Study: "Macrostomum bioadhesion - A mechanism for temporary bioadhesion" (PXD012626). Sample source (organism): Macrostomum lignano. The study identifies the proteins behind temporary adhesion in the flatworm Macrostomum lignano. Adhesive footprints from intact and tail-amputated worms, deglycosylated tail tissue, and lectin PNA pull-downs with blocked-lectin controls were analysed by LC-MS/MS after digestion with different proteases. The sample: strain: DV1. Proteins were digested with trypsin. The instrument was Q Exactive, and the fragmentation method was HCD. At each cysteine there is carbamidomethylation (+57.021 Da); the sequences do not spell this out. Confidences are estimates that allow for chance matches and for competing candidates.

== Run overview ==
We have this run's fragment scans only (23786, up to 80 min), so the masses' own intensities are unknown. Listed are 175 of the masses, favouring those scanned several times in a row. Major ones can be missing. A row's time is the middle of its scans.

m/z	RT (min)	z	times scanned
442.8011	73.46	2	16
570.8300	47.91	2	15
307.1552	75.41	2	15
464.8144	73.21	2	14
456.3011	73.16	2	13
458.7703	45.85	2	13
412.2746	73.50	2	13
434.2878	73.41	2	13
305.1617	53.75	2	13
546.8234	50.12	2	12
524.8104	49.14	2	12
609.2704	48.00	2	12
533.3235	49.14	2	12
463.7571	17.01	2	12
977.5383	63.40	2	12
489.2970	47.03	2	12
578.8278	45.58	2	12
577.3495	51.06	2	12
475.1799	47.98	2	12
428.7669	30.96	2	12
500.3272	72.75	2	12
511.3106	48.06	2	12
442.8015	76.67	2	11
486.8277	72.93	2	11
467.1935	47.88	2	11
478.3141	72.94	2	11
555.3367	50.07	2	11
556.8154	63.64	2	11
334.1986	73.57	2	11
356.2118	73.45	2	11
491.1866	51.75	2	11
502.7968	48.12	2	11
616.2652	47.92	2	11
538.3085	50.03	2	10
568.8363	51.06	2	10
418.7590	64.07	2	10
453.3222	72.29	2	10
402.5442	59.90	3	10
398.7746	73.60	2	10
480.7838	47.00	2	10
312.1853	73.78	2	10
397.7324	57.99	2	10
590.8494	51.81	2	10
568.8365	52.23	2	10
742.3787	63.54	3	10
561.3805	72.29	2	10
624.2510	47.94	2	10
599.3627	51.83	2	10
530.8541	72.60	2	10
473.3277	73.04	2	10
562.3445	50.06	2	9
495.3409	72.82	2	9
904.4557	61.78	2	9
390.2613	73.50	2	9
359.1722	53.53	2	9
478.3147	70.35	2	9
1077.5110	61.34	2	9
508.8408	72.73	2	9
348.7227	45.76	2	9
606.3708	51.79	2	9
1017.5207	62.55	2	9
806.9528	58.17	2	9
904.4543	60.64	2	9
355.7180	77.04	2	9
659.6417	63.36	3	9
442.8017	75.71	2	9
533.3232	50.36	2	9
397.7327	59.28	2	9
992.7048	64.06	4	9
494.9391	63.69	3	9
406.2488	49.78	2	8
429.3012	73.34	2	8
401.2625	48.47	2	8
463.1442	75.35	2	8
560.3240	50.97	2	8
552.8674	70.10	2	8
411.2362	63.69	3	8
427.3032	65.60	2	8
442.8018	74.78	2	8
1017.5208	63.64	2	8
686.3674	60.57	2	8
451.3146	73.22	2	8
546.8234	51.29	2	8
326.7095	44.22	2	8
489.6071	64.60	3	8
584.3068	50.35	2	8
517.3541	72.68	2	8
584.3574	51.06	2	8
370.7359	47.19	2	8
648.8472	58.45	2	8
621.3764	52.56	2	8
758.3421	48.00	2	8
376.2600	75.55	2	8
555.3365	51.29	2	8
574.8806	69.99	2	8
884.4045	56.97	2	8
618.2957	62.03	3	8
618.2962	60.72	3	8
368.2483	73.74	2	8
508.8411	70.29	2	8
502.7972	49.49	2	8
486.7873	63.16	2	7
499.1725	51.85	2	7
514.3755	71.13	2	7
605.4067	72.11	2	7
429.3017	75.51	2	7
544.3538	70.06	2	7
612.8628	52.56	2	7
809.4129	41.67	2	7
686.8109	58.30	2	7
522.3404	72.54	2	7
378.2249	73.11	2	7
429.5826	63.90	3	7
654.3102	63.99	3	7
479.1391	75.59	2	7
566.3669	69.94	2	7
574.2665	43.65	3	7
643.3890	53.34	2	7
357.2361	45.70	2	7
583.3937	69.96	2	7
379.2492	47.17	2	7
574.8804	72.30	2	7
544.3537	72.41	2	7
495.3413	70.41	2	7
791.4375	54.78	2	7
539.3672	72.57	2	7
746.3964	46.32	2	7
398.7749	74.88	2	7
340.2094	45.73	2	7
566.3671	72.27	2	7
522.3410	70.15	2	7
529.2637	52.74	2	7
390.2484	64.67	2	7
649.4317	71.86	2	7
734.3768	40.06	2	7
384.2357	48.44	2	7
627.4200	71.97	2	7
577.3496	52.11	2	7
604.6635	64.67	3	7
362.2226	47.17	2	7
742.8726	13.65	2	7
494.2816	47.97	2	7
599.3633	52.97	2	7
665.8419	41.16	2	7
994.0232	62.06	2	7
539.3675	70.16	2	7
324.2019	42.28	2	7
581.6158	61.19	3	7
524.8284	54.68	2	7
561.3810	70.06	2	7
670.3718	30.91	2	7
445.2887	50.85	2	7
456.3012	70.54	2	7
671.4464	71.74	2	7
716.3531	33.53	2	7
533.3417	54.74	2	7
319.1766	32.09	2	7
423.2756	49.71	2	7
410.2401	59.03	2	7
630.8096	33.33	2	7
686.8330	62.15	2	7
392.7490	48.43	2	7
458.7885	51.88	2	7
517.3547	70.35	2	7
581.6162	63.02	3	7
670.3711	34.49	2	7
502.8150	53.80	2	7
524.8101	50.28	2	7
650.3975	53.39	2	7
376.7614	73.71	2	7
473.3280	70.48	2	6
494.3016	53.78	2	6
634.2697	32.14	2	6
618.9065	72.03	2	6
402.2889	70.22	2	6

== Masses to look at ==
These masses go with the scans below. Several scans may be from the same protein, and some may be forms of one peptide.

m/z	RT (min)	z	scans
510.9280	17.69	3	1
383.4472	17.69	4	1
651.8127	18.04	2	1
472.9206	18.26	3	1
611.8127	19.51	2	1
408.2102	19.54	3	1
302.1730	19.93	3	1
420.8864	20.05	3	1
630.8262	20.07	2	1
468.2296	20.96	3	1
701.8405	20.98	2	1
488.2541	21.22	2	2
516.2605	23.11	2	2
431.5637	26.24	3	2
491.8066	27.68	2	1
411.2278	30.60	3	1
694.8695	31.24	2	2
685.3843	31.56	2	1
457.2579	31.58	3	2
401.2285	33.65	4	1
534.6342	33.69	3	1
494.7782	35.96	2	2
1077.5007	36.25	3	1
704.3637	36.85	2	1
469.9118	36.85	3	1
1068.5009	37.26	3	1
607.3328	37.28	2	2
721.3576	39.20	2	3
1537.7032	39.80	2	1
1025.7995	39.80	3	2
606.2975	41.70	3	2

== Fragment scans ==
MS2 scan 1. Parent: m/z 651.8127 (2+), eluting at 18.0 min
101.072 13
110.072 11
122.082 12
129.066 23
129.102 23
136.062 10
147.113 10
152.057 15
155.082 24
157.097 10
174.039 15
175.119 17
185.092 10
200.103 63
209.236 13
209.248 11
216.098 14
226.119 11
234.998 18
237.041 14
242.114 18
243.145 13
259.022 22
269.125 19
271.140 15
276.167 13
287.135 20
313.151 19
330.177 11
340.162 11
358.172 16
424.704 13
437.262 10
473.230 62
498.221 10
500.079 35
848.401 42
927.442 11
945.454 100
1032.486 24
Matched peaks:
147.113	y1 +K
848.401	y8
424.704	y8 2+
945.454	y9 +P
473.230	y9 2+
1032.486	y10 +S
129.066	b2 +GA
200.103	b3 +A
271.140	b4 +A
358.172	b5 +S
129.102	y1-H2O
927.442	y9-H2O
340.162	b5-H2O
101.072	a2
243.145	a4
330.177	a5
157.097	int. SP-CO
185.092	int. SP
498.221	int. PPSTD
Top hit: GAAASPPSTDETAK
Confidence: 0.90
Next best: none

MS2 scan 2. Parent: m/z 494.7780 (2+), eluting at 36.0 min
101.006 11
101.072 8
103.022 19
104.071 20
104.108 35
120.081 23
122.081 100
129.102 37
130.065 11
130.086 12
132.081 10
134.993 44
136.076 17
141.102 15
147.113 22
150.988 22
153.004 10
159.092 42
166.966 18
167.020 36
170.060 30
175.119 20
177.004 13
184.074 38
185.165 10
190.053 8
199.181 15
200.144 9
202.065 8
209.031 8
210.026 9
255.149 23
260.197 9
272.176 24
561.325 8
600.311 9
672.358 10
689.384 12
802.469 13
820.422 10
Matched peaks:
147.113	y1 +K
260.197	y2 +L
561.325	y5 +ETA
689.384	y6 +Q
802.469	y7 +L
129.102	y1-H2O
130.086	y1-NH3
672.358	y6-NH3
272.176	a2
101.072	imm(Q)
159.092	imm(W)
Top hit: WLQETALK
Confidence: 0.99
Next best: none

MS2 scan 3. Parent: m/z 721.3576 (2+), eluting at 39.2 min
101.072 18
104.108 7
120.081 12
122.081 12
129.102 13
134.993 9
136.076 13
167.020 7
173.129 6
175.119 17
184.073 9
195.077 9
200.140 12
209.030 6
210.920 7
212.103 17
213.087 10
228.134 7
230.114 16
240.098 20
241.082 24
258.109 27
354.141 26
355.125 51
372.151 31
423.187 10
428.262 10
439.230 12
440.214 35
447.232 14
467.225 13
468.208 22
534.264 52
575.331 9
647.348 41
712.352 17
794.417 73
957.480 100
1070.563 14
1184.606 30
Matched peaks:
175.119	y1 +R
447.232	y4 +GQS
534.264	y5 +S
647.348	y6 +I
794.417	y7 +F
957.480	y8 +Y
1070.563	y9 +I
1184.606	y10 +N
258.109	b2 +QE
372.151	b3 +N
240.098	b2-H2O
241.082	b2-NH3
354.141	b3-H2O
355.125	b3-NH3
467.225	b4-H2O
468.208	b4-NH3
101.072	a1
230.114	a2
712.352	p-H2O 2+
200.140	int. NI-CO
228.134	int. NI
120.081	imm(F)
136.076	imm(Y)
Top hit: QENIYFISGQSR
Confidence: 0.99
Next best: none

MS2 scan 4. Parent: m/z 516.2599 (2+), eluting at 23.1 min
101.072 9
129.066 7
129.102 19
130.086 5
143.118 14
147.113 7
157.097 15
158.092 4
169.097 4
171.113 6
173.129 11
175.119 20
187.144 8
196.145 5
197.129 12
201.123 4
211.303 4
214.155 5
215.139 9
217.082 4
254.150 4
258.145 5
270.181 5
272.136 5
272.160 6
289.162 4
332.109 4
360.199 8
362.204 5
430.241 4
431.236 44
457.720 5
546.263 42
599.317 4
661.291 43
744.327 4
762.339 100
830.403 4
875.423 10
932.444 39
Matched peaks:
175.119	y1 +R
289.162	y2 +N
360.199	y3 +A
431.236	y4 +A
546.263	y5 +D
661.291	y6 +D
762.339	y7 +T
875.423	y8 +I
932.444	y9 +G
157.097	b2 +VG
270.181	b3 +I
158.092	y1-NH3
272.136	y2-NH3
744.327	y7-H2O
457.720	y9-H2O 2+
129.102	a2
143.118	int. GI-CO
171.113	int. GI
187.144	int. IT-CO
197.129	int. IT-H2O
215.139	int. IT
217.082	int. TD
254.150	int. GIT-H2O
272.160	int. GIT
332.109	int. TDD
Top hit: VGITDDAANR
Confidence: 0.99
Next best: none

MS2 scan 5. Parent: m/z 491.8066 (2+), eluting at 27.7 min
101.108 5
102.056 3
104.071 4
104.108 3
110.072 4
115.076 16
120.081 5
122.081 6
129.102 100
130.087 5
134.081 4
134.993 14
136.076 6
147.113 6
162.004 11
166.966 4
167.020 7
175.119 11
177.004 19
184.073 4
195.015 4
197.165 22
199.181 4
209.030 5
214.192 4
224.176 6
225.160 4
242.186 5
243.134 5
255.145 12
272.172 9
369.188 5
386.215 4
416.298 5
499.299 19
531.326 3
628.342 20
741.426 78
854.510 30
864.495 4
Matched peaks:
175.119	y1 +R
272.172	y2 +P
386.215	y3 +N
499.299	y4 +I
628.342	y5 +E
741.426	y6 +L
854.510	y7 +I
242.186	b2 +KI
255.145	y2-NH3
369.188	y3-NH3
224.176	b2-H2O
225.160	b2-NH3
101.108	a1
214.192	a2
243.134	int. LE
102.056	imm(E)
Top hit: KILEINPR
Confidence: 0.99
Next best: none

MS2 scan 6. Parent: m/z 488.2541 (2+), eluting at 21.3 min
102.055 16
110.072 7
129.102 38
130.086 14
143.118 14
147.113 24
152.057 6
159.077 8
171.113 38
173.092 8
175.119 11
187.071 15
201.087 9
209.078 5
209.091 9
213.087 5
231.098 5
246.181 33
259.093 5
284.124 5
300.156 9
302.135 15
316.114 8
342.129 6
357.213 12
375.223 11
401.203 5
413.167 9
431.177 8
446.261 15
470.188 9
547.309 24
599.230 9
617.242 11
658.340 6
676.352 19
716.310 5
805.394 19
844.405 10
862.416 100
Matched peaks:
147.113	y1 +K
246.181	y2 +V
375.223	y3 +E
446.261	y4 +A
547.309	y5 +T
676.352	y6 +E
805.394	y7 +E
862.416	y8 +G
171.113	b2 +IG
300.156	b3 +E
129.102	y1-H2O
130.086	y1-NH3
357.213	y3-H2O
658.340	y6-H2O
844.405	y8-H2O
143.118	a2
159.077	int. GE-CO
173.092	int. TA
187.071	int. GE
201.087	int. AE
213.087	int. ET-H2O
231.098	int. ET
259.093	int. EE
284.124	int. ETA-H2O
302.135	int. ETA
316.114	int. GEE
401.203	int. TAEV
431.177	int. EETA
102.055	imm(E)
Top hit: IGEETAEVK
Confidence: 0.99
Next best: none

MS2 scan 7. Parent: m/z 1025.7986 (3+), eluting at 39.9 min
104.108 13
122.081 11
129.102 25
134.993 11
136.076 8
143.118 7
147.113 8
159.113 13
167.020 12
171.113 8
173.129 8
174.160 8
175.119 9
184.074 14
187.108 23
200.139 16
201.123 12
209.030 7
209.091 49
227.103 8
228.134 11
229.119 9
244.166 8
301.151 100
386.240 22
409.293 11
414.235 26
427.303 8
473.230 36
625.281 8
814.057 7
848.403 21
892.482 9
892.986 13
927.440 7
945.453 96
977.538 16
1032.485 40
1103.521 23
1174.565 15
Matched peaks:
147.113	y1 +K
848.403	y8
945.453	y9 +P
473.230	y9 2+
1032.485	y10 +S
1103.521	y11 +A
1174.565	y12 +A
187.108	b2 +SV
301.151	b3 +N
414.235	b4 +I
129.102	y1-H2O
200.139	y2-H2O
201.123	y2-NH3
927.440	y9-H2O
159.113	a2
386.240	a4
209.091	int. PE-H2O
227.103	int. PE
228.134	int. NI
229.119	int. VE
Top hit: SVNIPESETVEEDDLDGAAASPPSTDETAK via the M+1 peak
Confidence: 0.90
Next best: none

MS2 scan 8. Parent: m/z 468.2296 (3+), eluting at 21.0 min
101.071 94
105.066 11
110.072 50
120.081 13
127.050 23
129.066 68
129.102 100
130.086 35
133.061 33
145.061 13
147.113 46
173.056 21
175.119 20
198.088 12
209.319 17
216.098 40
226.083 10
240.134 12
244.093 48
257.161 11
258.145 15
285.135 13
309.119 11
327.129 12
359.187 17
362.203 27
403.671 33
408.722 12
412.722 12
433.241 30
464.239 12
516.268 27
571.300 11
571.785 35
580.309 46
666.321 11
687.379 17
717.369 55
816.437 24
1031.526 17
Matched peaks:
147.113	y1 +K
362.203	y3 +SQ
433.241	y4 +A
580.309	y5 +F
717.369	y6 +H
359.187	y6 2+
816.437	y7 +V
408.722	y7 2+
1031.526	y9 +SQ
516.268	y9 2+
666.321	y12 2+ +GDQ
129.066	b2 +AG
244.093	b3 +D
129.102	y1-H2O
130.086	y1-NH3
257.161	y2-H2O
258.145	y2-NH3
464.239	y8-NH3 2+
571.785	y10-NH3 2+
226.083	b3-H2O
403.671	b8-NH3 2+
101.071	a2
216.098	a3
145.061	int. GD-CO
173.056	int. GD
285.135	int. HF
110.072	imm(H)
120.081	imm(F)
Top hit: AGDQSQVHFASQK
Confidence: 0.99
Next best: none

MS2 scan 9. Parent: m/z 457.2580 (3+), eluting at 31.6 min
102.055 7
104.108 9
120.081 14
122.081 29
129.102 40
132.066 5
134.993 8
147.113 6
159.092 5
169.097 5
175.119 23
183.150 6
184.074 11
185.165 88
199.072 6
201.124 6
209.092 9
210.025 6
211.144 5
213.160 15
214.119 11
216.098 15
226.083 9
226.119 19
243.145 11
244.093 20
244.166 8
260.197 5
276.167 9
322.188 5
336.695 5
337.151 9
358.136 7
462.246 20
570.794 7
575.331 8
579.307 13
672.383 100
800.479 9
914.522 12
Matched peaks:
175.119	y1 +R
276.167	y2 +T
462.246	y3 +W
575.331	y4 +I
672.383	y5 +P
336.695	y5 2+
800.479	y6 +K
914.522	y7 +N
579.307	y9 2+ +NE
213.160	b2 +LV
570.794	y9-NH3 2+
185.165	a2
183.150	int. PI-CO
211.144	int. PI
214.119	int. VN
216.098	int. NE-CO
226.083	int. NE-H2O
243.145	int. NK
244.093	int. NE
358.136	int. NEN
102.055	imm(E)
159.092	imm(W)
Top hit: LVNENKPIWTR
Confidence: 0.99
Next best: none

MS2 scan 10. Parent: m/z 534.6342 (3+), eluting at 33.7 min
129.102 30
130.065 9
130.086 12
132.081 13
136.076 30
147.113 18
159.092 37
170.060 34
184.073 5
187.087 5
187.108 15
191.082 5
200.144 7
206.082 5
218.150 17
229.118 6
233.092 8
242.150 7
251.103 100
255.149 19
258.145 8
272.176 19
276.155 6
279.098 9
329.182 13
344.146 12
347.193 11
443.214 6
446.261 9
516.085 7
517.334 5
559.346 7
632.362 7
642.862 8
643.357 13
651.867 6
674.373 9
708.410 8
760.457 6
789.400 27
Matched peaks:
147.113	y1 +K
276.155	y2 +E
517.334	y4 +KI
632.362	y5 +D
760.457	y6 +K
651.867	y11 2+
708.410	y12 2+ +L
129.102	y1-H2O
130.086	y1-NH3
258.145	y2-H2O
642.862	y11-H2O 2+
643.357	y11-NH3 2+
272.176	a2
159.092	imm(W)
Top hit: WLQETALKDKIEK
Confidence: 0.99
Next best: none
Further peaks fit a co-eluting peptide: DYDDLVEAK (2+, m/z 534.25): y2 218.150, b2 279.098, y3 347.193, y4 446.261, y5 559.346, y6 674.373, y7 789.400

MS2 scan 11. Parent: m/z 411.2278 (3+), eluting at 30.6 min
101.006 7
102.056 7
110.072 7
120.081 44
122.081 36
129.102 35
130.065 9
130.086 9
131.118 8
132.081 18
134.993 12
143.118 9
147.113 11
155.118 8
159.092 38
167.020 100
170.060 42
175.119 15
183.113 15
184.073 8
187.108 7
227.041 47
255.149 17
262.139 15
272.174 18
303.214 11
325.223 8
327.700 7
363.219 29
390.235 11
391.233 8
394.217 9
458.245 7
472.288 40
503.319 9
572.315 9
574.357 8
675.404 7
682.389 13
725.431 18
Relative to scan 10, this peptide measures about 370.22 Da lighter. The peaks in common include that scan's y1. Moved by the same mass: scan 10's y5 to 262.139 (y2 here), y6 to 390.235 (y3 here).
Matched peaks:
147.113	y1 +K
262.139	y2 +D
390.235	y3 +K
503.319	y4 +L
574.357	y5 +A
675.404	y6 +T
129.102	y1-H2O
130.086	y1-NH3
187.108	y3-NH3 2+
394.217	y7-NH3 2+
458.245	y8-NH3 2+
272.174	a2
102.056	imm(E)
159.092	imm(W)
Top hit: WLQETALKDK
Confidence: 0.99
Next best: none

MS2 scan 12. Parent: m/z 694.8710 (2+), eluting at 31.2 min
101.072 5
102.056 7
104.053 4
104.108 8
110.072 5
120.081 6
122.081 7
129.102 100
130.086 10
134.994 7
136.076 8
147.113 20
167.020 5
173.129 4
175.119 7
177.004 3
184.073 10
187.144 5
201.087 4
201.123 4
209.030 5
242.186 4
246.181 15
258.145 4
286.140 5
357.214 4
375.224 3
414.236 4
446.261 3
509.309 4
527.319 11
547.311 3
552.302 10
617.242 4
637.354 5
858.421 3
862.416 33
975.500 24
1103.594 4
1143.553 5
Against scan 6, the neutral mass is about 413.23 Da heavier. Recurring here: that scan's y1, y2, y3, y4, y5 and y8.
Matched peaks:
147.113	y1 +K
246.181	y2 +V
375.224	y3 +E
446.261	y4 +A
547.311	y5 +T
862.416	y8 +GEE
975.500	y9 +I
1103.594	y10 +K
552.302	y10 2+
637.354	y12 2+ +GL
286.140	b3 +DGL
414.236	b4 +K
527.319	b5 +I
1143.553	b11
129.102	y1-H2O
130.086	y1-NH3
357.214	y3-H2O
509.309	b5-H2O
258.145	a3
201.087	int. AE
242.186	int. LK
102.056	imm(E)
Top hit: DGLKIGEETAEVK
Confidence: 0.99
Next best: none

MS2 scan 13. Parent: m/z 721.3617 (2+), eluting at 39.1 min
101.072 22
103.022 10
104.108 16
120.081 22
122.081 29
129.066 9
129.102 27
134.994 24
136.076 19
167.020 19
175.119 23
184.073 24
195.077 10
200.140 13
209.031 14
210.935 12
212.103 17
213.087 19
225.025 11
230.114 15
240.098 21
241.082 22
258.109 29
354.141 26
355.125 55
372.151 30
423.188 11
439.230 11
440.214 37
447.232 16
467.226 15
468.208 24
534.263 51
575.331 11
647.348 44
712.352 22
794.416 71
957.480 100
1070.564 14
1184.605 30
Same precursor as scan 3 and at about the same time. Shared peaks include scan 3's y1, y4, y5, y6, y7, y8, y9 and y10.
Matched peaks:
175.119	y1 +R
447.232	y4 +GQS
534.263	y5 +S
647.348	y6 +I
794.416	y7 +F
957.480	y8 +Y
1070.564	y9 +I
1184.605	y10 +N
258.109	b2 +QE
372.151	b3 +N
240.098	b2-H2O
241.082	b2-NH3
354.141	b3-H2O
355.125	b3-NH3
467.226	b4-H2O
468.208	b4-NH3
101.072	a1
230.114	a2
712.352	p-H2O 2+
120.081	imm(F)
136.076	imm(Y)
Top hit: QENIYFISGQSR
Confidence: 0.99
Next best: none

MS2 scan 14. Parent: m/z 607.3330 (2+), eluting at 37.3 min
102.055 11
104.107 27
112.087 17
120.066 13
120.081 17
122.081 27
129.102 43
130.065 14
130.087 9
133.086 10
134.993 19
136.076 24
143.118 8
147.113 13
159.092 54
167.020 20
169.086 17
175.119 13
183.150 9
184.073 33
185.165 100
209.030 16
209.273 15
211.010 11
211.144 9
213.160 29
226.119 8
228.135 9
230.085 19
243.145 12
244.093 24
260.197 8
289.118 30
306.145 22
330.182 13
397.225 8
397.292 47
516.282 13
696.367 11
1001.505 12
Relative to scan 9, this peptide measures about 156.10 Da lighter. Recurring here: scan 9's b2. Shifted by that mass: that scan's y2 to 120.066 (y1 here), y3 to 306.145 (y2 here), y5 to 516.282 (y4 here).
Matched peaks:
120.066	y1 +T
306.145	y2 +W
516.282	y4 +PI
1001.505	y8
213.160	b2 +LV
102.055	y1-H2O
185.165	a2
397.225	int. PIW
159.092	imm(W)
Top hit: LVNENKPIWT
Confidence: 0.65
Next best: something else - 0.35

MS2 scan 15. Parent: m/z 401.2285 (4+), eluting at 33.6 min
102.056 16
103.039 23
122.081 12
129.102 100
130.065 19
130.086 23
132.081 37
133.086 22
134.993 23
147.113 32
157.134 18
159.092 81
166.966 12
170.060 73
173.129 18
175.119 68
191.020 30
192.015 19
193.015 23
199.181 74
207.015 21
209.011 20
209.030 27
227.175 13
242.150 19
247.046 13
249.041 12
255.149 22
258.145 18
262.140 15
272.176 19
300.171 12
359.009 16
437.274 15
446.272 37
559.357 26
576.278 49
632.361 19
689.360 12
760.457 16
Same neutral mass as scan 10, in a different charge state and at about the same time. Recurring here: that scan's y1, y5 and y6.
Matched peaks:
147.113	y1 +K
632.361	y5
760.457	y6 +K
437.274	y7 2+ +L
300.171	b2 +WL
129.102	y1-H2O
130.086	y1-NH3
258.145	y2-H2O
272.176	a2
102.056	imm(E)
159.092	imm(W)
Top hit: WLQETALKDKIEK
Confidence: 0.90
Next best: none

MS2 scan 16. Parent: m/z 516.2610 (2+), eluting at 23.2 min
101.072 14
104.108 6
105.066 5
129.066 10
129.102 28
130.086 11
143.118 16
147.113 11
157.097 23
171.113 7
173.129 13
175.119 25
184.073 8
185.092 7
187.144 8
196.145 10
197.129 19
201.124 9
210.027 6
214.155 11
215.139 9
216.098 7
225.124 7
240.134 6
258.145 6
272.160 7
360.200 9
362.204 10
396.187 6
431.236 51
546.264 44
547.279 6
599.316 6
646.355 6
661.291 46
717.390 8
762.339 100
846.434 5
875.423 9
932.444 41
The same precursor as scan 4 and at about the same time. The peaks in common include that scan's y1, y3, y4, y5, y6, y7, y8 and y9.
Matched peaks:
175.119	y1 +R
360.200	y3 +AN
431.236	y4 +A
546.264	y5 +D
661.291	y6 +D
762.339	y7 +T
875.423	y8 +I
932.444	y9 +G
157.097	b2 +VG
129.102	a2
143.118	int. GI-CO
171.113	int. GI
187.144	int. IT-CO
197.129	int. IT-H2O
215.139	int. IT
272.160	int. GIT
Top hit: VGITDDAANR
Confidence: 0.99
Next best: none

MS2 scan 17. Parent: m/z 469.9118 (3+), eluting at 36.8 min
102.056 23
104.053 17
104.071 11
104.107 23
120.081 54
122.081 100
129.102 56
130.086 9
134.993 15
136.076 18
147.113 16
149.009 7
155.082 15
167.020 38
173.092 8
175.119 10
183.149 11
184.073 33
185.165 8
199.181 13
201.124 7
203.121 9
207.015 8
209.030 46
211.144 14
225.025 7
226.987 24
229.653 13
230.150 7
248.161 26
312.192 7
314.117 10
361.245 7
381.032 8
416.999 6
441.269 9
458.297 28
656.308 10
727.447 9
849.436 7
Matched peaks:
147.113	y1 +K
248.161	y2 +T
361.245	y3 +L
458.297	y4 +P
229.653	y4 2+
849.436	y7 +DFE
129.102	y1-H2O
130.086	y1-NH3
230.150	y2-H2O
441.269	y4-NH3
314.117	b3-H2O
656.308	b6-H2O
102.056	a1
173.092	a2
312.192	int. PLT
104.053	imm(M)
120.081	imm(F)
Top hit: EAMVKDFEPLTK
Confidence: 0.90
Next best: none

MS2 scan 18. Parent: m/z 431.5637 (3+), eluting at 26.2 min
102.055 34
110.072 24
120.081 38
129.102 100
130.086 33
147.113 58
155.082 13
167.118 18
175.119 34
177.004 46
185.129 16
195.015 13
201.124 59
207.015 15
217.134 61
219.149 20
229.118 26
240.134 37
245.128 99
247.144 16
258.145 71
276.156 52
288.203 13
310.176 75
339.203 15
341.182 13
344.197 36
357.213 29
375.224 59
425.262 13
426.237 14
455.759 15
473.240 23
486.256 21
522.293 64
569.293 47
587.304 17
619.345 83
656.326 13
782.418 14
Matched peaks:
147.113	y1 +K
276.156	y2 +E
375.224	y3 +V
522.293	y4 +F
619.345	y5 +P
310.176	y5 2+
258.145	b2 +KE
357.213	b3 +V
486.256	b4 +E
587.304	b5 +T
129.102	y1-H2O
130.086	y1-NH3
240.134	b2-H2O
339.203	b3-H2O
569.293	b5-H2O
656.326	b6-H2O
201.124	int. EV-CO
217.134	int. PF-CO
219.149	int. FV-CO
229.118	int. EV
245.128	int. PF
247.144	int. FV
344.197	int. PFV
473.240	int. PFVE
102.055	imm(E)
120.081	imm(F)
Top hit: KEVETSPFVEK
Confidence: 0.99
Next best: none

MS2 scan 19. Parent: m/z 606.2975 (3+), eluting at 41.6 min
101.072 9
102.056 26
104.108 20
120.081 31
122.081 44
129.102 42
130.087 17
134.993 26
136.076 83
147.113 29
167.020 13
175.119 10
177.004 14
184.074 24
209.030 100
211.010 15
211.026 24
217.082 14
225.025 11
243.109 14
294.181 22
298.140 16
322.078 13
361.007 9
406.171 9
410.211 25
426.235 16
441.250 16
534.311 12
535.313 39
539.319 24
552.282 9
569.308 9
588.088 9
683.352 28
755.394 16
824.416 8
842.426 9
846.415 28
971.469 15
Matched peaks:
147.113	y1 +K
294.181	y2 +F
441.250	y3 +F
569.308	y4 +Q
683.352	y5 +N
846.415	y6 +Y
426.235	b4
539.319	b5 +I
755.394	b7 +TD
842.426	b8 +S
971.469	b9 +E
129.102	y1-H2O
130.087	y1-NH3
552.282	y4-NH3
824.416	b8-H2O
217.082	int. TD
243.109	int. NQ
298.140	int. PAE
406.171	int. YNQ
101.072	imm(Q)
102.056	imm(E)
120.081	imm(F)
136.076	imm(Y)
Top hit: KPAEITDSEYNQFFK
Confidence: 0.99
Next best: none

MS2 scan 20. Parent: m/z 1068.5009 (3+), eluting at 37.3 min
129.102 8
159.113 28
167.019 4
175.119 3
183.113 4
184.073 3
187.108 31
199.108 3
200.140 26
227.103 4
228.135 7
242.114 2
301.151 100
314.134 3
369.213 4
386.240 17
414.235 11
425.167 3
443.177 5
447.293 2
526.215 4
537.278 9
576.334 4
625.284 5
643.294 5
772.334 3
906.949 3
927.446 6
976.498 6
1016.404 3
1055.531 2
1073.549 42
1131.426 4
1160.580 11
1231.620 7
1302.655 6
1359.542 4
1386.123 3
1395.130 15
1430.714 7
Matched peaks:
447.293	y4
576.334	y5 +E
976.498	y9
1073.549	y10 +P
537.278	y10 2+
1160.580	y11 +S
1231.620	y12 +A
1302.655	y13 +A
1430.714	y15 +GA
1395.130	y27 2+
187.108	b2 +SV
301.151	b3 +N
414.235	b4 +I
129.102	y1-H2O
1055.531	y10-H2O
1386.123	y27-H2O 2+
159.113	a2
386.240	a4
199.108	int. PE-CO
200.140	int. AK
227.103	int. PE
228.135	int. NI
314.134	int. PES
443.177	int. PESE
643.294	int. PESETV
Top hit: SVNIPESETVEEDDLDGAAASPPSTDETAKK via the M+1 peak
Confidence: 0.90
Next best: none

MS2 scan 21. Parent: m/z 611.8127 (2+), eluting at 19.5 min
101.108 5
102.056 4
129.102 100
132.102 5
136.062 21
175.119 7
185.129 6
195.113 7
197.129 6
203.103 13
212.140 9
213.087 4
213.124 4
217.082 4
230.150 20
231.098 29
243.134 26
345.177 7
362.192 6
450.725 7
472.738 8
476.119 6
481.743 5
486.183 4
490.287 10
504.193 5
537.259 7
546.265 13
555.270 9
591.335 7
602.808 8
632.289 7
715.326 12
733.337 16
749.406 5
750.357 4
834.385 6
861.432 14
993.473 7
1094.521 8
Matched peaks:
132.102	y1 +L
362.192	y3 +TE
490.287	y4 +K
591.335	y5 +T
749.406	y7 +SA
993.473	y9 +DE
1094.521	y10 +T
230.150	b2 +KT
345.177	b3 +D
632.289	b6 +ESA
733.337	b7 +T
861.432	b8 +K
481.743	b9 2+ +T
546.265	b10 2+ +E
243.134	y2-H2O
212.140	b2-H2O
213.124	b2-NH3
715.326	b7-H2O
472.738	b9-H2O 2+
537.259	b10-H2O 2+
101.108	a1
602.808	p-H2O 2+
203.103	int. TE-CO
213.087	int. TE-H2O
217.082	int. TD
231.098	int. TE
102.056	imm(E)
Top hit: KTDESATKTEL
Confidence: 0.99
Next best: none

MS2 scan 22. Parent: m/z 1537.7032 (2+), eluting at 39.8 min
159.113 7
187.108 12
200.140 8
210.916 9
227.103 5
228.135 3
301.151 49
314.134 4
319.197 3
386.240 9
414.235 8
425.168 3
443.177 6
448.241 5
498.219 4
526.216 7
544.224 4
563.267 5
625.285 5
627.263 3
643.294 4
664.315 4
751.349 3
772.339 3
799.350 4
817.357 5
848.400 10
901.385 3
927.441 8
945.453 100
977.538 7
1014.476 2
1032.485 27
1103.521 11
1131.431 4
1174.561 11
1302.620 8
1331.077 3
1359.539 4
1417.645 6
Compared with scan 1, this peptide measures about 1771.78 Da heavier. Shared peaks include scan 1's y8, y9 and y10.
Matched peaks:
319.197	y3 +TAK
448.241	y4 +E
563.267	y5 +D
664.315	y6 +T
751.349	y7 +S
848.400	y8 +P
945.453	y9 +P
1032.485	y10 +S
1103.521	y11 +A
1174.561	y12 +A
1302.620	y14 +GA
1417.645	y15 +D
1331.077	y26 2+
187.108	b2 +SV
301.151	b3 +N
414.235	b4 +I
200.140	y2-H2O
927.441	y9-H2O
1014.476	y10-H2O
159.113	a2
386.240	a4
227.103	int. PE
228.135	int. NI
314.134	int. PES
443.177	int. PESE
498.219	int. PPSTD
544.224	int. PESET
627.263	int. PPSTDE
643.294	int. PESETV
Top hit: SVNIPESETVEEDDLDGAAASPPSTDETAK
Confidence: 0.99
Next best: none

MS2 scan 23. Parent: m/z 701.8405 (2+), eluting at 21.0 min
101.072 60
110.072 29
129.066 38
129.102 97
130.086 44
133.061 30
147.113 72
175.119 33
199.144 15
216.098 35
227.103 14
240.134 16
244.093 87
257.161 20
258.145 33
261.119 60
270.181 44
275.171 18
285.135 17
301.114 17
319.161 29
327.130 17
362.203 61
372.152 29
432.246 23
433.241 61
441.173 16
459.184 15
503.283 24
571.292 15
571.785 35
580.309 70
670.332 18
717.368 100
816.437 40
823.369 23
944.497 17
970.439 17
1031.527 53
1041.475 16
Same neutral mass as scan 8, at another charge and at about the same time. Recurring here: that scan's b3, y1, y3, y4, y5, y6, y7 and y9.
Matched peaks:
147.113	y1 +K
275.171	y2 +Q
362.203	y3 +S
433.241	y4 +A
580.309	y5 +F
717.368	y6 +H
816.437	y7 +V
944.497	y8 +Q
1031.527	y9 +S
129.066	b2 +AG
244.093	b3 +D
372.152	b4 +Q
459.184	b5 +S
823.369	b8 +QVH
970.439	b9 +F
1041.475	b10 +A
129.102	y1-H2O
130.086	y1-NH3
257.161	y2-H2O
258.145	y2-NH3
571.292	y10-H2O 2+
571.785	y10-NH3 2+
441.173	b5-H2O
101.072	a2
216.098	a3
285.135	int. HF
301.114	int. GDQ
110.072	imm(H)
Top hit: AGDQSQVHFASQK
Confidence: 0.99
Next best: none

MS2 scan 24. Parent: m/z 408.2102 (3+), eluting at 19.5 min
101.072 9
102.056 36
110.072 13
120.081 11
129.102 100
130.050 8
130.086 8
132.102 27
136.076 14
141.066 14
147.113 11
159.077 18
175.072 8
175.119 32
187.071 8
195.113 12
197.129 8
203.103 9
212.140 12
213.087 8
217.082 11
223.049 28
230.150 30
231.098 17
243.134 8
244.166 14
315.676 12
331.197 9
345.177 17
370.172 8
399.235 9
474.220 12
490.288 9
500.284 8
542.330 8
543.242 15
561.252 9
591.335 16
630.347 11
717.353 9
Same neutral mass as scan 21, at another charge and at about the same time. Shared peaks include that scan's b2, b3, y1, y4 and y5.
Matched peaks:
132.102	y1 +L
490.288	y4 +KTE
591.335	y5 +T
230.150	b2 +KT
345.177	b3 +D
474.220	b4 +E
561.252	b5 +S
243.134	y2-H2O
212.140	b2-H2O
543.242	b5-H2O
331.197	int. TKT
102.056	imm(E)
Top hit: KTDESATKTEL
Confidence: 0.99
Next best: none

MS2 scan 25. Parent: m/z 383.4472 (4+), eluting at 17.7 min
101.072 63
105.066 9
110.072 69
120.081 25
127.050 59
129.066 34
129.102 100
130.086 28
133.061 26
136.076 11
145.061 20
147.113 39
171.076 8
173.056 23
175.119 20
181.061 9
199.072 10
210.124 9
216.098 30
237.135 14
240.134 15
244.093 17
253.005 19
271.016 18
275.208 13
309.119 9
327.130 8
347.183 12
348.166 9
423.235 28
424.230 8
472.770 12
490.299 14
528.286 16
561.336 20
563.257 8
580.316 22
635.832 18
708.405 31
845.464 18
Compared with scan 8, the neutral mass is about 128.09 Da heavier. Shared peaks include scan 8's b2, b3 and y1. Moved by the same mass, divided by the ion's charge: scan 8's y3 to 490.299 (y4 here), y4 to 561.336 (y5 here), y5 to 708.405 (y6 here), y6 to 845.464 (y7 here), y6 2+ to 423.235 (y7 2+ here).
Matched peaks:
147.113	y1 +K
275.208	y2 +K
490.299	y4 +SQ
561.336	y5 +A
708.405	y6 +F
845.464	y7 +H
423.235	y7 2+
472.770	y8 2+ +V
580.316	y10 2+ +SQ
129.066	b2 +AG
244.093	b3 +D
129.102	y1-H2O
130.086	y1-NH3
528.286	y9-NH3 2+
635.832	y11-NH3 2+
101.072	a2
216.098	a3
145.061	int. GD-CO
173.056	int. GD
237.135	int. VH
110.072	imm(H)
120.081	imm(F)
Top hit: AGDQSQVHFASQKK
Confidence: 0.99
Next best: none

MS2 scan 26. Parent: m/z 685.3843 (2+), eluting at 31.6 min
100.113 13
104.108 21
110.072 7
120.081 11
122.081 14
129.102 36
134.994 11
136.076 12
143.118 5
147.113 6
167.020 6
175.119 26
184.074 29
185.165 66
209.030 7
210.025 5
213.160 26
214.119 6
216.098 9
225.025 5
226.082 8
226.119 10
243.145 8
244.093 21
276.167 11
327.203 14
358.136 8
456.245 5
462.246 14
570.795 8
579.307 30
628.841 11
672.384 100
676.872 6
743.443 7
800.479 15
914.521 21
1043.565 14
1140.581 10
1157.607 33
Same neutral mass as scan 9, at another charge and at about the same time. The peaks in common include scan 9's b2, y1, y2, y3, y5, y6, y7 and y9 2+.
Matched peaks:
175.119	y1 +R
276.167	y2 +T
462.246	y3 +W
672.384	y5 +PI
800.479	y6 +K
914.521	y7 +N
1043.565	y8 +E
1157.607	y9 +N
579.307	y9 2+
628.841	y10 2+ +V
213.160	b2 +LV
327.203	b3 +N
456.245	b4 +E
1140.581	y9-NH3
570.795	y9-NH3 2+
185.165	a2
676.872	p-NH3 2+
214.119	int. VN
216.098	int. NE-CO
226.082	int. NE-H2O
243.145	int. NK
244.093	int. NE
358.136	int. NEN
Top hit: LVNENKPIWTR
Confidence: 0.99
Next best: none

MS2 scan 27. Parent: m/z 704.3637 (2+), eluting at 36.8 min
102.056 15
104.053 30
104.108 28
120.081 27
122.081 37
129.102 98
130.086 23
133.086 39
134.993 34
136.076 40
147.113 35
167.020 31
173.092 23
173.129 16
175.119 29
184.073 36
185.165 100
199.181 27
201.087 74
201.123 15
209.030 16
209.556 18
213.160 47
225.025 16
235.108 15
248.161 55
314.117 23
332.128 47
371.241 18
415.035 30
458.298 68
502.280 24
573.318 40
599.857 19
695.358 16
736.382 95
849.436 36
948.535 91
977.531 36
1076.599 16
Same neutral mass as scan 17, in a different charge state and at about the same time. The peaks in common include scan 17's y1, y2, y4 and y7.
Matched peaks:
147.113	y1 +K
248.161	y2 +T
458.298	y4 +PL
849.436	y7 +DFE
977.531	y8 +K
1076.599	y9 +V
201.087	b2 +EA
332.128	b3 +M
129.102	y1-H2O
130.086	y1-NH3
314.117	b3-H2O
102.056	a1
173.092	a2
695.358	p-H2O 2+
104.053	imm(M)
120.081	imm(F)
Top hit: EAMVKDFEPLTK
Confidence: 0.99
Next best: none

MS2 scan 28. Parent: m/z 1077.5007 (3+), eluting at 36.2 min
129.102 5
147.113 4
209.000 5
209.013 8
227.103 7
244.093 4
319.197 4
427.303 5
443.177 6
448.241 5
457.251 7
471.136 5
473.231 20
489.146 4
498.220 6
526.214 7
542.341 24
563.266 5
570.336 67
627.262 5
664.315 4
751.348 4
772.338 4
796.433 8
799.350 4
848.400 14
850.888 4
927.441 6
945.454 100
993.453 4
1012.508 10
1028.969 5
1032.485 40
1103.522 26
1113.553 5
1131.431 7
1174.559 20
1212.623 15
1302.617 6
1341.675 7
Relative to scan 22, this peptide measures about 156.09 Da heavier. The peaks in common include that scan's y6, y7, y8, y9, y10, y11, y12 and y14. Moved by the same mass: that scan's b4 to 570.336 (b5 here).
Matched peaks:
147.113	y1 +K
319.197	y3 +TA
448.241	y4 +E
563.266	y5 +D
664.315	y6 +T
751.348	y7 +S
848.400	y8 +P
945.454	y9 +P
473.231	y9 2+
1032.485	y10 +S
1103.522	y11 +A
1174.559	y12 +A
1302.617	y14 +GA
457.251	b4
570.336	b5 +I
796.433	b7 +PE
1012.508	b9 +SE
1113.553	b10 +T
1212.623	b11 +V
1341.675	b12 +E
850.888	b15 2+ +EDD
993.453	b18 2+ +LDG
1028.969	b19 2+ +A
129.102	y1-H2O
927.441	y9-H2O
542.341	a5
227.103	int. PE
244.093	int. DGA
443.177	int. PESE
489.146	int. EEDD
498.220	int. PPSTD
627.262	int. PPSTDE
Top hit: RSVNIPESETVEEDDLDGAAASPPSTDETAK
Confidence: 0.99
Next best: none

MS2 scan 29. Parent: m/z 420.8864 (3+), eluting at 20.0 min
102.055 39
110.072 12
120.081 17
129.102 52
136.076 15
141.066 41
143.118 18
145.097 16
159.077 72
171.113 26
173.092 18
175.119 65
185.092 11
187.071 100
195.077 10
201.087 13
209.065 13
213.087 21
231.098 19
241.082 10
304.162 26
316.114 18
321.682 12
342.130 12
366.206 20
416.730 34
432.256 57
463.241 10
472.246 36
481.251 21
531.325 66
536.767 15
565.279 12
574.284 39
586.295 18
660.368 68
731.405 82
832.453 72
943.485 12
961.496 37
Compared with scan 6, this peptide measures about 285.14 Da heavier. The peaks in common include that scan's b2. Moved by the same mass: scan 6's y1 to 432.256 (y3 here), y2 to 531.325 (y4 here), y3 to 660.368 (y5 here), y4 to 731.405 (y6 here), y5 to 832.453 (y7 here).
Matched peaks:
175.119	y1 +R
304.162	y2 +E
432.256	y3 +K
531.325	y4 +V
660.368	y5 +E
731.405	y6 +A
366.206	y6 2+
832.453	y7 +T
416.730	y7 2+
961.496	y8 +E
481.251	y8 2+
574.284	y10 2+ +GE
171.113	b2 +IG
321.682	y5-H2O 2+
943.485	y8-H2O
472.246	y8-H2O 2+
536.767	y9-H2O 2+
565.279	y10-H2O 2+
143.118	a2
145.097	int. TA-CO
159.077	int. GE-CO
173.092	int. TA
187.071	int. GE
201.087	int. AE
213.087	int. ET-H2O
231.098	int. ET
316.114	int. GEE
102.055	imm(E)
Top hit: IGEETAEVKER
Confidence: 0.99
Next best: none

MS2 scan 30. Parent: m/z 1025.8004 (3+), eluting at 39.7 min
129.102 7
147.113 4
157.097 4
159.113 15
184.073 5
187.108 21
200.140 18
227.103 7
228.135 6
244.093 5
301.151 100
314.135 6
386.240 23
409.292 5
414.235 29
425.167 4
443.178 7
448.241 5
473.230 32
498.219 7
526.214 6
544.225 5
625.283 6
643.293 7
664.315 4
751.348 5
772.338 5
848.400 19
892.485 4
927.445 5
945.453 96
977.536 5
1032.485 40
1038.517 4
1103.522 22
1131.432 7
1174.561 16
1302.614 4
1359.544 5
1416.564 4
Matched peaks:
147.113	y1 +K
448.241	y4 +ETA
664.315	y6 +TD
751.348	y7 +S
848.400	y8 +P
945.453	y9 +P
473.230	y9 2+
1032.485	y10 +S
1103.522	y11 +A
1174.561	y12 +A
1302.614	y14 +GA
187.108	b2 +SV
301.151	b3 +N
414.235	b4 +I
129.102	y1-H2O
200.140	y2-H2O
927.445	y9-H2O
643.293	y14-NH3 2+
1038.517	b10-H2O
159.113	a2
386.240	a4
227.103	int. PE
228.135	int. NI
244.093	int. DGA
314.135	int. PES
443.178	int. PESE
498.219	int. PPSTD
544.225	int. PESET
Top hit: SVNIPESETVEEDDLDGAAASPPSTDETAK via the M+1 peak
Confidence: 0.90
Next best: none

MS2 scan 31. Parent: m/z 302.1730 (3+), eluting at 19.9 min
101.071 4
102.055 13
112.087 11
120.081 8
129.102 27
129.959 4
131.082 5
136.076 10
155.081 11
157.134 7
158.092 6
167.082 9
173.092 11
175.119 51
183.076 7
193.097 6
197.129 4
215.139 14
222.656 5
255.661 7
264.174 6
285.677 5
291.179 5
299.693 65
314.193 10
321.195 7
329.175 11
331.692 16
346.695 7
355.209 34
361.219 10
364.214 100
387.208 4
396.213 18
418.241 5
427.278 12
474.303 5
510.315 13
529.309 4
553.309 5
Matched peaks:
175.119	y1 +R
222.656	y3 2+ +LR
331.692	y5 2+ +AM[Oxidation]
396.213	y6 2+ +E
158.092	y1-NH3
314.193	y2-NH3
427.278	y3-NH3
299.693	y5-CH4SO 2+
364.214	y6-CH4SO 2+
387.208	y6-H2O 2+
215.139	a2
102.055	imm(E)
112.087	imm(R-NH3)
Top hit: LEAM[Oxidation]LRR
Confidence: 0.85
Next best: something else - 0.15

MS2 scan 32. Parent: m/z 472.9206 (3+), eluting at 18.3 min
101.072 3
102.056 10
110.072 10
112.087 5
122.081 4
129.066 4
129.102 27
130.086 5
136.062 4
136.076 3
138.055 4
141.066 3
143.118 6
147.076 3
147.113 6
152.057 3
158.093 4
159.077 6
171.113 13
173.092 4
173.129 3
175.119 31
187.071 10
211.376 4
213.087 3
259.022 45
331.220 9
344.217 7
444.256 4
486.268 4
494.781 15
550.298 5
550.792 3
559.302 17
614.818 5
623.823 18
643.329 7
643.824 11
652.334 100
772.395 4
Compared with scan 29, this peptide measures about 156.10 Da heavier. Shared peaks include scan 29's b2 and y1. Moved by the same mass, divided by the ion's charge: scan 29's y6 2+ to 444.256 (y7 2+ here), y7 2+ to 494.781 (y8 2+ here), y8 2+ to 559.302 (y9 2+ here), y10 2+ to 652.334 (y11 2+ here).
Matched peaks:
175.119	y1 +R
331.220	y2 +R
344.217	y5 2+ +VKE
444.256	y7 2+ +AE
494.781	y8 2+ +T
559.302	y9 2+ +E
623.823	y10 2+ +E
652.334	y11 2+ +G
171.113	b2 +IG
158.093	y1-NH3
486.268	y8-NH3 2+
550.298	y9-H2O 2+
550.792	y9-NH3 2+
614.818	y10-H2O 2+
643.329	y11-H2O 2+
643.824	y11-NH3 2+
143.118	a2
159.077	int. GE-CO
173.092	int. TA
187.071	int. GE
102.056	imm(E)
112.087	imm(R-NH3)
Top hit: IGEETAEVKERR
Confidence: 0.99
Next best: none

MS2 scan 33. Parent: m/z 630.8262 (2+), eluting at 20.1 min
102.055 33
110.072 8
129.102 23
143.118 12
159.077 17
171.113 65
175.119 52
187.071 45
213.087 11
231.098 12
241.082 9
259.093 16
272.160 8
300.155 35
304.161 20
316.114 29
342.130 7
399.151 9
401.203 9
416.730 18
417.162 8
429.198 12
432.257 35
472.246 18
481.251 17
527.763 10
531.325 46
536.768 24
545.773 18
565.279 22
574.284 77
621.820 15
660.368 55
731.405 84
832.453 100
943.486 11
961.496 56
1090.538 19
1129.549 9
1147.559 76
The same neutral mass as scan 29, in a different charge state and at about the same time. Shared peaks include that scan's y4, y5, y6, y7, y7 2+, y8, y8 2+ and y10 2+.
Matched peaks:
175.119	y1 +R
304.161	y2 +E
432.257	y3 +K
531.325	y4 +V
660.368	y5 +E
731.405	y6 +A
832.453	y7 +T
416.730	y7 2+
961.496	y8 +E
481.251	y8 2+
1090.538	y9 +E
545.773	y9 2+
1147.559	y10 +G
574.284	y10 2+
171.113	b2 +IG
300.155	b3 +E
429.198	b4 +E
943.486	y8-H2O
472.246	y8-H2O 2+
536.768	y9-H2O 2+
1129.549	y10-H2O
565.279	y10-H2O 2+
143.118	a2
272.160	a3
401.203	a4
621.820	p-H2O 2+
159.077	int. GE-CO
187.071	int. GE
213.087	int. ET-H2O
231.098	int. ET
241.082	int. EE-H2O
259.093	int. EE
316.114	int. GEE
417.162	int. GEET
102.055	imm(E)
Top hit: IGEETAEVKER
Confidence: 0.99
Next best: none

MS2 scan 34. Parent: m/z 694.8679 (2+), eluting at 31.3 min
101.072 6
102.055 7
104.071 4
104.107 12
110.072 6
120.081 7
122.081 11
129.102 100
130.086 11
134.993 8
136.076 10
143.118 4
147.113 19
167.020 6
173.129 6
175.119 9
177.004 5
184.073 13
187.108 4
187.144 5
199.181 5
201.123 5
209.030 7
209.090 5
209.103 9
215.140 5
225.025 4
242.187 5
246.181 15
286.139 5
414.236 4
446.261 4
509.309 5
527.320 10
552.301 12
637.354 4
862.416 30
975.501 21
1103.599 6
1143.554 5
Same precursor as scan 12 and at about the same time. The peaks in common include that scan's y1, y2, y4, y8, y9, y10, y10 2+ and y12 2+.
Matched peaks:
147.113	y1 +K
246.181	y2 +V
446.261	y4 +AE
862.416	y8
975.501	y9 +I
1103.599	y10 +K
552.301	y10 2+
637.354	y12 2+ +GL
286.139	b3 +DGL
414.236	b4 +K
527.320	b5 +I
1143.554	b11
129.102	y1-H2O
130.086	y1-NH3
509.309	b5-H2O
102.055	imm(E)
Top hit: DGLKIGEETAEVK
Confidence: 0.99
Next best: none

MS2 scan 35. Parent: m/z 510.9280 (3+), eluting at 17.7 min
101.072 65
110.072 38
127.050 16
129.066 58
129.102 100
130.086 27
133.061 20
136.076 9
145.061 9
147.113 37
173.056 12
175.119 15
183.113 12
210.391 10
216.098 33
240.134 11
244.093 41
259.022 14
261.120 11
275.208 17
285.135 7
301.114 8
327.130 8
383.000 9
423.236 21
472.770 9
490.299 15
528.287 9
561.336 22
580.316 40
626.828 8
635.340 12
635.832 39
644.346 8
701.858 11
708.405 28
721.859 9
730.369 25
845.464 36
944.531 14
The same neutral mass as scan 25, in a different charge state and at about the same time. Shared peaks include scan 25's y2, y4, y5, y6, y7, y7 2+, y8 2+ and y10 2+.
Matched peaks:
147.113	y1 +K
275.208	y2 +K
490.299	y4 +SQ
561.336	y5 +A
708.405	y6 +F
845.464	y7 +H
423.236	y7 2+
944.531	y8 +V
472.770	y8 2+
580.316	y10 2+ +SQ
644.346	y11 2+ +Q
701.858	y12 2+ +D
730.369	y13 2+ +G
129.066	b2 +AG
244.093	b3 +D
129.102	y1-H2O
130.086	y1-NH3
528.287	y9-NH3 2+
635.340	y11-H2O 2+
635.832	y11-NH3 2+
721.859	y13-NH3 2+
101.072	a2
216.098	a3
145.061	int. GD-CO
173.056	int. GD
285.135	int. HF
301.114	int. GDQ
110.072	imm(H)
Top hit: AGDQSQVHFASQKK
Confidence: 0.99
Next best: none

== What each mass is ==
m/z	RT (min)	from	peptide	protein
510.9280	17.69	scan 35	AGDQSQVHFASQKK	Histidine kinase/HSP90-like ATPase domain-containing protein (A0A267DA48)
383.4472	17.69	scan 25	AGDQSQVHFASQKK	Histidine kinase/HSP90-like ATPase domain-containing protein (A0A267DA48)
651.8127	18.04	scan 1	GAAASPPSTDETAK	Histidine kinase/HSP90-like ATPase domain-containing protein (A0A267DA48)
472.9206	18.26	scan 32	IGEETAEVKERR	Histidine kinase/HSP90-like ATPase domain-containing protein (A0A267DA48)
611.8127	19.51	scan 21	KTDESATKTEL	Histidine kinase/HSP90-like ATPase domain-containing protein (A0A267DA48)
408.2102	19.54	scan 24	KTDESATKTEL	Histidine kinase/HSP90-like ATPase domain-containing protein (A0A267DA48)
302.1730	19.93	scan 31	LEAM[Oxidation]LRR	Histidine kinase/HSP90-like ATPase domain-containing protein (A0A267DA48)
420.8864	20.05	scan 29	IGEETAEVKER	Histidine kinase/HSP90-like ATPase domain-containing protein (A0A267DA48)
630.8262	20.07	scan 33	IGEETAEVKER	Histidine kinase/HSP90-like ATPase domain-containing protein (A0A267DA48)
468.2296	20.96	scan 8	AGDQSQVHFASQK	Histidine kinase/HSP90-like ATPase domain-containing protein (A0A267DA48)
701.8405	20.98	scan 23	AGDQSQVHFASQK	Histidine kinase/HSP90-like ATPase domain-containing protein (A0A267DA48)
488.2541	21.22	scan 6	IGEETAEVK	Histidine kinase/HSP90-like ATPase domain-containing protein (A0A267DA48)
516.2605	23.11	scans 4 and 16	VGITDDAANR	Histidine kinase/HSP90-like ATPase domain-containing protein (A0A267DA48)
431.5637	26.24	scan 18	KEVETSPFVEK	Histidine kinase/HSP90-like ATPase domain-containing protein (A0A267DA48)
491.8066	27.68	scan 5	KILEINPR	Histidine kinase/HSP90-like ATPase domain-containing protein (A0A267DA48)
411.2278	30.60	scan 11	WLQETALKDK	Histidine kinase/HSP90-like ATPase domain-containing protein (A0A267DA48)
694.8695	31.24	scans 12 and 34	DGLKIGEETAEVK	Histidine kinase/HSP90-like ATPase domain-containing protein (A0A267DA48)
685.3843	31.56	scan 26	LVNENKPIWTR	Histidine kinase/HSP90-like ATPase domain-containing protein (A0A267DA48)
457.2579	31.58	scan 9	LVNENKPIWTR	Histidine kinase/HSP90-like ATPase domain-containing protein (A0A267DA48)
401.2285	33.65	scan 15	WLQETALKDKIEK	Histidine kinase/HSP90-like ATPase domain-containing protein (A0A267DA48)
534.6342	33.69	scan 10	WLQETALKDKIEK	Histidine kinase/HSP90-like ATPase domain-containing protein (A0A267DA48)
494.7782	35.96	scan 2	WLQETALK	Histidine kinase/HSP90-like ATPase domain-containing protein (A0A267DA48)
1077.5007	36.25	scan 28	RSVNIPESETVEEDDLDGAAASPPSTDETAK	Histidine kinase/HSP90-like ATPase domain-containing protein (A0A267DA48)
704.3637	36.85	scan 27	EAMVKDFEPLTK	Histidine kinase/HSP90-like ATPase domain-containing protein (A0A267DA48)
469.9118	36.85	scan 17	EAMVKDFEPLTK	Histidine kinase/HSP90-like ATPase domain-containing protein (A0A267DA48)
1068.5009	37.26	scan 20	SVNIPESETVEEDDLDGAAASPPSTDETAKK via the M+1 peak	Histidine kinase/HSP90-like ATPase domain-containing protein (A0A267DA48)
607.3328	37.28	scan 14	LVNENKPIWT (uncertain)	Histidine kinase/HSP90-like ATPase domain-containing protein (A0A267DA48), if the peptide is right
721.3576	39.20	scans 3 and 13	QENIYFISGQSR	Histidine kinase/HSP90-like ATPase domain-containing protein (A0A267DA48)
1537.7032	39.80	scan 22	SVNIPESETVEEDDLDGAAASPPSTDETAK	Histidine kinase/HSP90-like ATPase domain-containing protein (A0A267DA48)
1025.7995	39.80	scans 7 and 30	SVNIPESETVEEDDLDGAAASPPSTDETAK via the M+1 peak	Histidine kinase/HSP90-like ATPase domain-containing protein (A0A267DA48)
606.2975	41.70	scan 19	KPAEITDSEYNQFFK	Histidine kinase/HSP90-like ATPase domain-containing protein (A0A267DA48)

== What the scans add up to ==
- Scans 1, 2, 3, 4, 5, 6, 7, 8, 9, 10, 11, 12, 13, 15, 16, 17, 18, 19, 20, 21, 22, 23, 24, 25, 26, 27, 28, 29, 30, 31, 32, 33, 34 and 35: 22 peptides of Histidine kinase/HSP90-like ATPase domain-containing protein (BOX15_Mlig026879g3, A0A267DA48). These scans cover residues 336-361, 493-502, 534-556, 593-633, 670-690 and 739-786 of its 786 residues. Scan 14 may belong here too.